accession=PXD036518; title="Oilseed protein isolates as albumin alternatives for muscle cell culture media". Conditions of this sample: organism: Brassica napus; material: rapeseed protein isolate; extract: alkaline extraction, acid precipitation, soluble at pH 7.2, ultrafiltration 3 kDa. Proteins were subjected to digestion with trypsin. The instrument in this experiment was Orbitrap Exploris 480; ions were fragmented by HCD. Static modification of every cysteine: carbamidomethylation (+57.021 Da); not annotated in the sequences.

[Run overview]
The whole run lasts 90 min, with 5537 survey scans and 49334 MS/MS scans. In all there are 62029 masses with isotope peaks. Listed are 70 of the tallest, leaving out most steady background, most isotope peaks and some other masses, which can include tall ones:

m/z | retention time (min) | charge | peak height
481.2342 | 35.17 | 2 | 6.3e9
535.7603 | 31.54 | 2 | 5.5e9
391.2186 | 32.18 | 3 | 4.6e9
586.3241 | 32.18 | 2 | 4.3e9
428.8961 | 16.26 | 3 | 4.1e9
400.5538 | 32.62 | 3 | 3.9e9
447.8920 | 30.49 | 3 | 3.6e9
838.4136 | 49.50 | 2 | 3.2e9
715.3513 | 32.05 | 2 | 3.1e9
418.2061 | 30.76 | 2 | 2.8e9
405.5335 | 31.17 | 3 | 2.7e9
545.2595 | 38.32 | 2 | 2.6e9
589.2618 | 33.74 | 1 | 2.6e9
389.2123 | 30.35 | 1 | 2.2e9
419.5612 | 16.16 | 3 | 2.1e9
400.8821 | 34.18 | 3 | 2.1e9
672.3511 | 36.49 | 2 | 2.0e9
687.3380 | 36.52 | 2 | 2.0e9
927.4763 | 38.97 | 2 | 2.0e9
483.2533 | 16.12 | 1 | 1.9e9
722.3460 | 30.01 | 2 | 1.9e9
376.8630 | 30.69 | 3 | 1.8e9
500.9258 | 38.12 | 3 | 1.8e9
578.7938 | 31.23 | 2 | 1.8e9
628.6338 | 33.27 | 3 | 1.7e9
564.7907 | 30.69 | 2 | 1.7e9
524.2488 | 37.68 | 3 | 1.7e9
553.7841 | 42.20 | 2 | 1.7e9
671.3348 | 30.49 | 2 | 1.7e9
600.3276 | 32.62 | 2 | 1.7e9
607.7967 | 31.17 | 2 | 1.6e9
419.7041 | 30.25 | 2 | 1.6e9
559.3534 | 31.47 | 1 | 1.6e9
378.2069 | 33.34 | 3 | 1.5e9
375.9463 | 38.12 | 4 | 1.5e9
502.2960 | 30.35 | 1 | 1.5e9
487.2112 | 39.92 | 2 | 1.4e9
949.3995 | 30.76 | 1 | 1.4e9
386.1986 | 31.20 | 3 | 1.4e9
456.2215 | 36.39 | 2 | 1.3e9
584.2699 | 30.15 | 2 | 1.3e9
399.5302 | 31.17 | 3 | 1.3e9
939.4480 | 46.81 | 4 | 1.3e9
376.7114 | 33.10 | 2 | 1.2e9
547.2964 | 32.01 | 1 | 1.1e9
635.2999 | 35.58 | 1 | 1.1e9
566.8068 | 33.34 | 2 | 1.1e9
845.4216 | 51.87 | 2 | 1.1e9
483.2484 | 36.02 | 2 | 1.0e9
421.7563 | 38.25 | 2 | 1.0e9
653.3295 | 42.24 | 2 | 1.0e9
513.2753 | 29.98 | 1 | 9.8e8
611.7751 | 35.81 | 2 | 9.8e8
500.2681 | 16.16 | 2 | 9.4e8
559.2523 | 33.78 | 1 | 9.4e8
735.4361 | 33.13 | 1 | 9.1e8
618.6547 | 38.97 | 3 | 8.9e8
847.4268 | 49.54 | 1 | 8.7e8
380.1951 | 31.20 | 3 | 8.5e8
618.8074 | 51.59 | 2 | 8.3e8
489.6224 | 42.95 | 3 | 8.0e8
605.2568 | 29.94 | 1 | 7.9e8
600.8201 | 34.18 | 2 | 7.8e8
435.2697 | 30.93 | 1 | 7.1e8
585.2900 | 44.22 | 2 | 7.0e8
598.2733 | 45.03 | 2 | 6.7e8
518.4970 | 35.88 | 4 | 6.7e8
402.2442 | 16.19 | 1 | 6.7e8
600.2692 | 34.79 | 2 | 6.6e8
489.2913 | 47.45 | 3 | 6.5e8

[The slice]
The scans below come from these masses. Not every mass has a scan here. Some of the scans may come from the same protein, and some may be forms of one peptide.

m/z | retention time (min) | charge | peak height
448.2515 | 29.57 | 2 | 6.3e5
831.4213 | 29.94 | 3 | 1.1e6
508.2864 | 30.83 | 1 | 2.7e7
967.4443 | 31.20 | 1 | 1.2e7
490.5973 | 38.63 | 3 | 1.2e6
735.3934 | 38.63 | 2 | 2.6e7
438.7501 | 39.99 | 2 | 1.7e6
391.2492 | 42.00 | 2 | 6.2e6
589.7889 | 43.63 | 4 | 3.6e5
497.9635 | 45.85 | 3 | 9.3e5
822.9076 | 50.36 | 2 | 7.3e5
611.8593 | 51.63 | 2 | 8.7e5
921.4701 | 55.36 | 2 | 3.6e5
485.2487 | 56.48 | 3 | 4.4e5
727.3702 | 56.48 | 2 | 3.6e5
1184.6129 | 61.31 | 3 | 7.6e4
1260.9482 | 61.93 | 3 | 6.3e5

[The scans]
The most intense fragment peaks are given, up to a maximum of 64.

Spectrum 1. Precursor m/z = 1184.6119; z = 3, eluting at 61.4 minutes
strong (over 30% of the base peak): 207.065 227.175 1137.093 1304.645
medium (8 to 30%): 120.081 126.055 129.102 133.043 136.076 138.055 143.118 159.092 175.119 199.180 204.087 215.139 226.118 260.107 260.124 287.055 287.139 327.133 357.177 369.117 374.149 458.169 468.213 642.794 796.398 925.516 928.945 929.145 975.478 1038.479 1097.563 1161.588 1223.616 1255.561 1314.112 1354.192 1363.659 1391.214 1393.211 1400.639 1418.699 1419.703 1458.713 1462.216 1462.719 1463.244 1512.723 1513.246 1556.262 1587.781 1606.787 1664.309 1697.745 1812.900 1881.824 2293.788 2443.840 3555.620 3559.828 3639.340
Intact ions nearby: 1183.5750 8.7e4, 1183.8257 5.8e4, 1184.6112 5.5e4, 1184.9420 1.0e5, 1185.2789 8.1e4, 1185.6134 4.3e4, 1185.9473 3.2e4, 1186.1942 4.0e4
Putative peptide: ILLTSTSEVYGDPLIHPQPESYWGNVNPIGVR (0.90)
Fragment annotation: 136.076 (immonium Y), 159.092 (immonium W), 175.119 (y1), 199.180 (a2), 227.175 (b2), 925.516 (y9), 975.478 (y17(2+)), 1137.093 (y20(2+)), 1304.645 (y23(2+)), 1354.192 (y24(2+)), 1418.699 (y25(2+)), 1462.216 (y26(2+)), 1462.719 (y26(2+) 13C), 1512.723 (y27(2+)), 1556.262 (y28(2+)), 1587.781 (y14), 1606.787 (y29(2+)), 1812.900 (y16)

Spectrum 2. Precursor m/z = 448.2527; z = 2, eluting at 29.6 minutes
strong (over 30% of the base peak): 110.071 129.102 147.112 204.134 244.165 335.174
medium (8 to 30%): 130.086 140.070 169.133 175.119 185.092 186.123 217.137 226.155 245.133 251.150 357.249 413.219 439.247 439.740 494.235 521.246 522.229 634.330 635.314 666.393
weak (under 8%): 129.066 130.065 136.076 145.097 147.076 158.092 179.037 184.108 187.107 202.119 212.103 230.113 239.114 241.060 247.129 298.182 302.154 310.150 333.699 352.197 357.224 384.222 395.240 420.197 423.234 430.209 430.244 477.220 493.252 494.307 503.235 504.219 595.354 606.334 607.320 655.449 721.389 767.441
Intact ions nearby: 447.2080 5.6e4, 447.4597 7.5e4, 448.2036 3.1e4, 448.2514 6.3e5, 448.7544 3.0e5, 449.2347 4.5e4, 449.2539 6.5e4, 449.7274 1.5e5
Putative peptide: unassigned

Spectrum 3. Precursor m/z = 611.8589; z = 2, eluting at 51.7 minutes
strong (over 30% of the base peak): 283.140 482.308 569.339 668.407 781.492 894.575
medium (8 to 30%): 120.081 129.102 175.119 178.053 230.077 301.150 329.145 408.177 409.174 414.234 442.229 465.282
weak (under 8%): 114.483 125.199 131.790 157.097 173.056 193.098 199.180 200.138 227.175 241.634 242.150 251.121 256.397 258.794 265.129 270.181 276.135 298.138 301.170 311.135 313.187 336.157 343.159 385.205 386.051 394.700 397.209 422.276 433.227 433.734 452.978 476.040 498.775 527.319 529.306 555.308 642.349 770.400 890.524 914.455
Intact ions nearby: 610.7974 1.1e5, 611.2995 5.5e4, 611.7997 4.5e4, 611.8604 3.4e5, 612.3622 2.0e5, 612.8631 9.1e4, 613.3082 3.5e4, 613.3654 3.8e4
Putative peptide: GDGVILVSPPLR (0.99)
Fragment annotation: 129.102 (GV-CO internal), 157.097 (GV internal), 173.056 (b2), 175.119 (y1), 199.180 (IL-CO internal), 227.175 (IL internal), 230.077 (b3), 270.181 (GVI internal), 301.150 (a4), 311.135 (b4-H2O), 329.145 (b4), 385.205 (DGVI internal), 414.234 (a5), 442.229 (b5), 465.282 (y4-NH3), 482.308 (y4), 527.319 (a6), 555.308 (b6), 569.339 (y5), 668.407 (y6), 781.492 (y7), 894.575 (y8)

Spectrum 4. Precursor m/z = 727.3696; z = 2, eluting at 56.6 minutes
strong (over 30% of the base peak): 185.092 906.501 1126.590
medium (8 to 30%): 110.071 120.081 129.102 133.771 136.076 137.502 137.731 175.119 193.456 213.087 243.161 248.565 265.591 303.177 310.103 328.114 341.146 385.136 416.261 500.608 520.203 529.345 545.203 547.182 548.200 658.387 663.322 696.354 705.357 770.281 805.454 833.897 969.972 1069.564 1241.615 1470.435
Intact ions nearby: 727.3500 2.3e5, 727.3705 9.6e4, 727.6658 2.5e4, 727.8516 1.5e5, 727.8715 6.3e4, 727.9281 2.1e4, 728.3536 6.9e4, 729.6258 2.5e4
Putative peptide: DPDGYVFELIQR selected as M+2 (0.90)
Fragment annotation: 120.081 (immonium F), 136.076 (immonium Y), 175.119 (y1), 185.092 (a2), 213.087 (b2), 303.177 (y2), 310.103 (b3-H2O), 328.114 (b3), 385.136 (b4), 416.261 (y3), 520.203 (a5), 529.345 (y4), 548.200 (b5), 658.387 (y5), 805.454 (y6)

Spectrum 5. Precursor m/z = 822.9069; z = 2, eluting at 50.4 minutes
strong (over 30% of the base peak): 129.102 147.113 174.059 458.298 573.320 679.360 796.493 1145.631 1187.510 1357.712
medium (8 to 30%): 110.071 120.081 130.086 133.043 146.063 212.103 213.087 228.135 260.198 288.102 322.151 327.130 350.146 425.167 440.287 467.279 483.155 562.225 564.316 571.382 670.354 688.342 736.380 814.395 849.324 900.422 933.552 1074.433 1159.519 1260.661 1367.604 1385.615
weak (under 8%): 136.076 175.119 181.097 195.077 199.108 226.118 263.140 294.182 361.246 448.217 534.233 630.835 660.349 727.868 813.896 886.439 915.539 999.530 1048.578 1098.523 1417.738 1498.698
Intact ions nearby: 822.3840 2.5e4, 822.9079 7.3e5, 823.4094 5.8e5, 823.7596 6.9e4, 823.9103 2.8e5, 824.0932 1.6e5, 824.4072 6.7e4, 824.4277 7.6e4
Putative peptide: [+42.0106]-MNPDPDHPQLPTIK (0.99)
Fragment annotation: 110.071 (immonium H), 129.102 (y1-H2O), 130.086 (y1-NH3), 146.063 (a1), 147.113 (y1), 174.059 (b1), 181.097 (PT-H2O internal), 199.108 (PT internal), 212.103 (NP internal), 213.087 (PD internal), 226.118 (PQ internal), 260.198 (y2), 288.102 (b2), 327.130 (NPD internal), 350.146 (PDH internal), 361.246 (y3), 425.167 (b7(2+)), 440.287 (y4-H2O), 458.298 (y4), 467.279 (y8(2+)), 483.155 (b4-NH3), 562.225 (PDPDH internal), 564.316 (y10-H2O(2+)), 571.382 (y5), 573.320 (y10(2+)), 630.835 (y11(2+)), 670.354 (y12-H2O(2+)), 679.360 (y12(2+)), 688.342 (PDHPQL internal), 727.868 (y13-NH3(2+)), 736.380 (y13(2+)), 796.493 (y7), 813.896 (precursor-H2O(2+)), 814.395 (precursor-NH3(2+)), 849.324 (b7), 915.539 (y8-H2O), 933.552 (y8), 1048.578 (y9), 1074.433 (b9), 1145.631 (y10), 1159.519 (a10), 1187.510 (b10), 1260.661 (y11), 1357.712 (y12), 1367.604 (b12-H2O), 1385.615 (b12), 1498.698 (b13)

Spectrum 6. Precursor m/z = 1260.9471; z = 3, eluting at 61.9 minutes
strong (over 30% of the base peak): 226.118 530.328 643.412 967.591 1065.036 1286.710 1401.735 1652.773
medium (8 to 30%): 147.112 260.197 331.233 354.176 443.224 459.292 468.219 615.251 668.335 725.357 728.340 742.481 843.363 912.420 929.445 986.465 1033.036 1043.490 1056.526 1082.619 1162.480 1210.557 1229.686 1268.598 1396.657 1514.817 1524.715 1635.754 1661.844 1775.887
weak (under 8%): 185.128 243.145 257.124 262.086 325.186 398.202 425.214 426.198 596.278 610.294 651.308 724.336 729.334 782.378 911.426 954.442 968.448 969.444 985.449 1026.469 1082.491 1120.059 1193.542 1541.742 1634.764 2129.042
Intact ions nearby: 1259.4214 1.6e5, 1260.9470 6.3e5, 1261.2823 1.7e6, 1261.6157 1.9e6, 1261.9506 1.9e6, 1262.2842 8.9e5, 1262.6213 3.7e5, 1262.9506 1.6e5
Putative peptide: no peptide assigned

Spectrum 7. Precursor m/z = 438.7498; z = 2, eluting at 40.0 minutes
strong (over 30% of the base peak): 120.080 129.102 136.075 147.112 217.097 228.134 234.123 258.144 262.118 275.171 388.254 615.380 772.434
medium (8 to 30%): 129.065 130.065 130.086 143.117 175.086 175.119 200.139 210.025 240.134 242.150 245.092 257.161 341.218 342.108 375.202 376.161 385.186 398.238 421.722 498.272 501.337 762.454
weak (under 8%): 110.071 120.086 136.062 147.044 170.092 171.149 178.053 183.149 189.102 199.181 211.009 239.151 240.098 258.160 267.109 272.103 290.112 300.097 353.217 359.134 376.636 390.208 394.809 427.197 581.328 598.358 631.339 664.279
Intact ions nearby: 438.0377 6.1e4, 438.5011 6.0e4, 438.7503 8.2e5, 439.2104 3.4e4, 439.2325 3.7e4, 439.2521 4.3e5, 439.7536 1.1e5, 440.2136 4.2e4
Putative peptide: NFNIIQK (0.35) / NFNILQK (0.30) / NFNLLQK (0.30)
Fragment annotation (best match): 120.080 (immonium F), 129.102 (y1-H2O), 130.086 (y1-NH3), 147.112 (y1), 200.139 (NI-CO internal), 228.134 (NI internal), 234.123 (a2), 242.150 (IQ internal), 245.092 (b2-NH3), 257.161 (y2-H2O), 258.144 (y2-NH3), 262.118 (b2), 275.171 (y2), 341.218 (NII internal), 359.134 (b3-NH3), 375.202 (FNI internal), 376.161 (b3), 388.254 (y3), 501.337 (y4), 598.358 (y5-NH3), 615.380 (y5), 762.454 (y6)

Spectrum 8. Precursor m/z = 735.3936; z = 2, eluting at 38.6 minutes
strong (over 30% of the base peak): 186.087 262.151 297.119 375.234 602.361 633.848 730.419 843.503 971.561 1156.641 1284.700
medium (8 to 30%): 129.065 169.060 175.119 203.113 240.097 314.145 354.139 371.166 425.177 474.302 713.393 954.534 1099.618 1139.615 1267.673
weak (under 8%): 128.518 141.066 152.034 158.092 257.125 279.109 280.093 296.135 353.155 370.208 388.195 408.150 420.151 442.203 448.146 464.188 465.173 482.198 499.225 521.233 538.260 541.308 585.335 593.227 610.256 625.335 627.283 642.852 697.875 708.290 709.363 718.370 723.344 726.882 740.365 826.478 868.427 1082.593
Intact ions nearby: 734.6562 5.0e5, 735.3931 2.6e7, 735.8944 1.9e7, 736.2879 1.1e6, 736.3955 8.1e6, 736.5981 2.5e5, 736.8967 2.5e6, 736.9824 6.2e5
Putative peptide: ANLNNRGAGQVSLR (0.85)
Fragment annotation: 158.092 (a2), 169.060 (b2-NH3), 175.119 (y1), 186.087 (b2), 257.125 (AGQ internal), 314.145 (GAGQ internal), 375.234 (y3), 474.302 (y4), 585.335 (y5-NH3), 602.361 (y5), 633.848 (y12-H2O(2+)), 713.393 (y7-NH3), 726.882 (precursor-NH3(2+)), 730.419 (y7), 1267.673 (y12-NH3), 1284.700 (y12)

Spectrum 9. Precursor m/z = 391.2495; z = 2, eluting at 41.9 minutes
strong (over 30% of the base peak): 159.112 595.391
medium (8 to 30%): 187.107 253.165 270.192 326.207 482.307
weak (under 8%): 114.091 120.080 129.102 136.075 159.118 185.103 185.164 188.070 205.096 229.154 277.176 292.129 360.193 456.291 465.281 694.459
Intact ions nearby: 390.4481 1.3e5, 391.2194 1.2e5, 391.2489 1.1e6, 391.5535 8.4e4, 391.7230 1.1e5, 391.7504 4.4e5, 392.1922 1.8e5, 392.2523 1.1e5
Putative peptide: LVSPPLR (0.50)
Fragment annotation: 185.164 (a2), 270.192 (y2-H2O), 465.281 (y4-NH3), 482.307 (y4)

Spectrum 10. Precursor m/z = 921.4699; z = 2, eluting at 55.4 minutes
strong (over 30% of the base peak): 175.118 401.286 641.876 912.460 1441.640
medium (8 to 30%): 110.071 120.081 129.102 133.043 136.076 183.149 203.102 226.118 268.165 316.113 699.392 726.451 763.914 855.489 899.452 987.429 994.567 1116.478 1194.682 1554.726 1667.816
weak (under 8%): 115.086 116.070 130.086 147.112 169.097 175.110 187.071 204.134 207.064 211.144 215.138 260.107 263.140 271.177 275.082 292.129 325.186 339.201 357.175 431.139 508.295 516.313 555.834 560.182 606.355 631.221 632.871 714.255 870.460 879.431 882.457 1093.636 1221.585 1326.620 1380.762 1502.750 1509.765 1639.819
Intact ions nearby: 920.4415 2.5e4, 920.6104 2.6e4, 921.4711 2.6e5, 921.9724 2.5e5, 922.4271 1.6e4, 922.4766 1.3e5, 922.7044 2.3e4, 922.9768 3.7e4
Putative peptide: [+42.0106]-SGEEDATVREPLDLIR (0.90)
Fragment annotation: 175.118 (y1), 183.149 (PL-CO internal), 187.071 (b2), 211.144 (PL internal), 271.177 (y2-NH3), 316.113 (b3), 401.286 (y3), 431.139 (GEED internal), 516.313 (y4), 555.834 (y9(2+)), 560.182 (b5), 606.355 (y10(2+)), 631.221 (b6), 632.871 (y11-H2O(2+)), 641.876 (y11(2+)), 699.392 (y12(2+)), 714.255 (b7-H2O), 726.451 (y6), 763.914 (y13(2+)), 855.489 (y7), 912.460 (precursor-H2O(2+)), 987.429 (b9), 994.567 (y8-NH3), 1093.636 (y9-NH3), 1116.478 (b10), 1194.682 (y10-NH3), 1326.620 (b12), 1441.640 (b13), 1554.726 (b14), 1639.819 (a15), 1667.816 (b15)

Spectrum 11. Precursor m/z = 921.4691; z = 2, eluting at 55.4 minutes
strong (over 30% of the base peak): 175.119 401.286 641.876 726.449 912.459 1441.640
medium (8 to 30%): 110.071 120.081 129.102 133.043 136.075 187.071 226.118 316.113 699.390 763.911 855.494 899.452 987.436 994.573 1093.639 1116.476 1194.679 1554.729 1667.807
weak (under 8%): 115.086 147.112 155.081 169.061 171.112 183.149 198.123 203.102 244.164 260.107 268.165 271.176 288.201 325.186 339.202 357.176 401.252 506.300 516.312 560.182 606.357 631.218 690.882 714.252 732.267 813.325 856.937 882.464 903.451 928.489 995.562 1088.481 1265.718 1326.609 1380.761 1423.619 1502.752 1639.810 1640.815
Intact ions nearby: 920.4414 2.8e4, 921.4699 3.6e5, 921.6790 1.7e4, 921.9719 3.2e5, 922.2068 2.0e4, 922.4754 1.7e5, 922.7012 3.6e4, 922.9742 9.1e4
Same precursor as scan 10 and at about the same time. The peaks in common include that scan's y3, y4, y6, y7, y10(2+), y11(2+), y12(2+) and y13(2+).
Putative peptide: [+42.0106]-SGEEDATVREPLDLIR (0.99)
Fragment annotation: 169.061 (b2-H2O), 175.119 (y1), 187.071 (b2), 271.176 (y2-NH3), 288.201 (y2), 316.113 (b3), 401.286 (y3), 506.300 (y8(2+)), 516.312 (y4), 560.182 (b5), 606.357 (y10(2+)), 631.218 (b6), 641.876 (y11(2+)), 690.882 (y12-NH3(2+)), 699.390 (y12(2+)), 714.252 (b7-H2O), 726.449 (y6), 732.267 (b7), 763.911 (y13(2+)), 813.325 (b8-H2O), 855.494 (y7), 856.937 (y15(2+)), 912.459 (precursor-H2O(2+)), 987.436 (b9), 994.573 (y8-NH3), 1088.481 (a10), 1093.639 (y9-NH3), 1116.476 (b10), 1194.679 (y10-NH3), 1265.718 (y11-NH3), 1326.609 (b12), 1423.619 (b13-H2O), 1441.640 (b13), 1554.729 (b14), 1639.810 (a15), 1640.815 (a15 13C), 1667.807 (b15)

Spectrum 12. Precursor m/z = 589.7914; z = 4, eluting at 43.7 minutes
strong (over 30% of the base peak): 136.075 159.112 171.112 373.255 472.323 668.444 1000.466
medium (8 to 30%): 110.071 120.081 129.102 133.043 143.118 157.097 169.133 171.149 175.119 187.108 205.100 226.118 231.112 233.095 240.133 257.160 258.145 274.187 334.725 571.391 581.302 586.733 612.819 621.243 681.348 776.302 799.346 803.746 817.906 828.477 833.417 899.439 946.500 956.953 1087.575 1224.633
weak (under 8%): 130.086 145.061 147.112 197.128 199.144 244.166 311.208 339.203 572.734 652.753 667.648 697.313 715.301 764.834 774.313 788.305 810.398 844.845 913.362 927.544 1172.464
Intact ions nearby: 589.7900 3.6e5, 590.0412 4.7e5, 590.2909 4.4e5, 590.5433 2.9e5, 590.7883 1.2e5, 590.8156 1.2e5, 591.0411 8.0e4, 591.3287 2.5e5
Putative peptide: LGSVSDYCLHHCVCPVVVVR (0.99)
Fragment annotation: 110.071 (immonium H), 133.043 (immonium C(cam)), 136.075 (immonium Y), 143.118 (a2), 145.061 (GS internal), 159.112 (SV-CO internal), 169.133 (PV-CO internal), 171.112 (b2), 171.149 (VV-CO internal), 175.119 (y1), 187.108 (SV internal), 197.128 (PV internal), 199.144 (VV internal), 240.133 (b3-H2O), 257.160 (y2-NH3), 258.145 (b3), 274.187 (y2), 334.725 (y6(2+)), 339.203 (b4-H2O), 373.255 (y3), 472.323 (y4), 571.391 (y5), 612.819 (y10(2+)), 668.444 (y6), 681.348 (y11(2+)), 715.301 (b12(2+)), 764.834 (b13(2+)), 817.906 (y13(2+)), 828.477 (y7), 844.845 (b14(2+)), 899.439 (y14(2+)), 927.544 (y8), 956.953 (y15(2+)), 1000.466 (y16(2+)), 1087.575 (y9), 1224.633 (y10)

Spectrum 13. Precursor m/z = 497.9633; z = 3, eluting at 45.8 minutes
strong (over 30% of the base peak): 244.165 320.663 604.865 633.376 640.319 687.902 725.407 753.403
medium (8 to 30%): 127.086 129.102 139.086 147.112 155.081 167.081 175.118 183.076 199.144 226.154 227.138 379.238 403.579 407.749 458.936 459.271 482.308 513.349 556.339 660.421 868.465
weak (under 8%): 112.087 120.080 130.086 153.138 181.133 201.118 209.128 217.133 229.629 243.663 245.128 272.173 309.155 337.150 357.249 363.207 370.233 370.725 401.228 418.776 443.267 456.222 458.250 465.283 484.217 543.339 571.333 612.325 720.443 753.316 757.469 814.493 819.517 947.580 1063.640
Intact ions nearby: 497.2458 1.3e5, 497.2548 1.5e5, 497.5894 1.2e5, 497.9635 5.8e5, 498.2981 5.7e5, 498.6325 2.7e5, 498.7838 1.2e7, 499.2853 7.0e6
Putative peptide: no confident match

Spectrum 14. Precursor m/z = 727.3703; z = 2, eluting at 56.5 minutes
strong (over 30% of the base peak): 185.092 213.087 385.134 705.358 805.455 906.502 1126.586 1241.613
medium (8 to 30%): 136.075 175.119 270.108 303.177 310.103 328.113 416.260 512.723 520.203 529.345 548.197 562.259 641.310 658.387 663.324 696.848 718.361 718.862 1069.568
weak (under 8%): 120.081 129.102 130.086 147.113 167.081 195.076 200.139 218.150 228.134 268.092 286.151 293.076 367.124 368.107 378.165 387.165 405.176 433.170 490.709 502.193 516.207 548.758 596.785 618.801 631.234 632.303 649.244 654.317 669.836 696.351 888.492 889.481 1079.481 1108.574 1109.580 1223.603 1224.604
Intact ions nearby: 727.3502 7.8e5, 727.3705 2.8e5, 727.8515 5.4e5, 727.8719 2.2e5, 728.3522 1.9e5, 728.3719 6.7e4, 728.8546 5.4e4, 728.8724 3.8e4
Putative peptide: DPDGYVFELIQR selected as M+2 (0.90)
Fragment annotation: 120.081 (immonium F), 136.075 (immonium Y), 175.119 (y1), 185.092 (a2), 195.076 (b2-H2O), 213.087 (b2), 270.108 (PDG internal), 286.151 (y2-NH3), 303.177 (y2), 310.103 (b3-H2O), 328.113 (b3), 367.124 (b4-H2O), 385.134 (b4), 416.260 (y3), 433.170 (PDGY internal), 520.203 (a5), 529.345 (y4), 548.197 (b5), 658.387 (y5), 805.455 (y6)

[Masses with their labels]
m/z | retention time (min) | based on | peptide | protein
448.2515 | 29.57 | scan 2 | not assigned | -
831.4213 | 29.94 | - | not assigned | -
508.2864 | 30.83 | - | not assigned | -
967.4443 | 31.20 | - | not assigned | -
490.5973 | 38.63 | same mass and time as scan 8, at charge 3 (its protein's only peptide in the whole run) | ANLNNRGAGQVSLR | Uncharacterized protein (A0ABQ8DDR7) (rests on one peptide)
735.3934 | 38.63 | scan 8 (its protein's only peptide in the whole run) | ANLNNRGAGQVSLR | Uncharacterized protein (A0ABQ8DDR7) (rests on one peptide)
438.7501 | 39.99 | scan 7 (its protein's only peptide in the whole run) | NFNIIQK (I or L uncertain) | non-specific serine/threonine protein kinase (A0ABQ8CIC1) (rests on one peptide)
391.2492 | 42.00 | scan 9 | LVSPPLR (uncertain) | hypothetical protein (A0A816QWN7), if the peptide is right
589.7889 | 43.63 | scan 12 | LGSVSDYCLHHCVCPVVVVR | hypothetical protein (A0A816KCL7)
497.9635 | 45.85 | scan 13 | not assigned | -
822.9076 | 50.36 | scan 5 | [+42.0106]-MNPDPDHPQLPTIK | hypothetical protein (A0A816KCL7)
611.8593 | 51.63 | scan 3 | GDGVILVSPPLR | hypothetical protein (A0A816QWN7)
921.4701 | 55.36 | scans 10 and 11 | [+42.0106]-SGEEDATVREPLDLIR | hypothetical protein (A0A816QWN7)
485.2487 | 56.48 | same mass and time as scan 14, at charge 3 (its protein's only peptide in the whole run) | DPDGYVFELIQR selected as M+2 | Lactoylglutathione lyase (A0ABM3BZB7) (rests on one peptide)
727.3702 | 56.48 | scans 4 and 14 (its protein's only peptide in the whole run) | DPDGYVFELIQR selected as M+2 | Lactoylglutathione lyase (A0ABM3BZB7) (rests on one peptide)
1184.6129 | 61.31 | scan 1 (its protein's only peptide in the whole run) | ILLTSTSEVYGDPLIHPQPESYWGNVNPIGVR | UDP-glucuronate decarboxylase (A0A816I205) (rests on one peptide)
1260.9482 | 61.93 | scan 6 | not assigned | -

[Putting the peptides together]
- Scans 3, 10 and 11: 2 peptides of hypothetical protein (DARMORV10_A07P42450.1, A0A816QWN7). These scans cover residues 2-17 and 84-95 of its 97 residues. Scan 9 may belong here too.
- Scans 5 and 12: 2 peptides of hypothetical protein (DARMORV10_C02P17020.1, A0A816KCL7). These scans cover residues 1-14 and 176-195 of its 239 residues.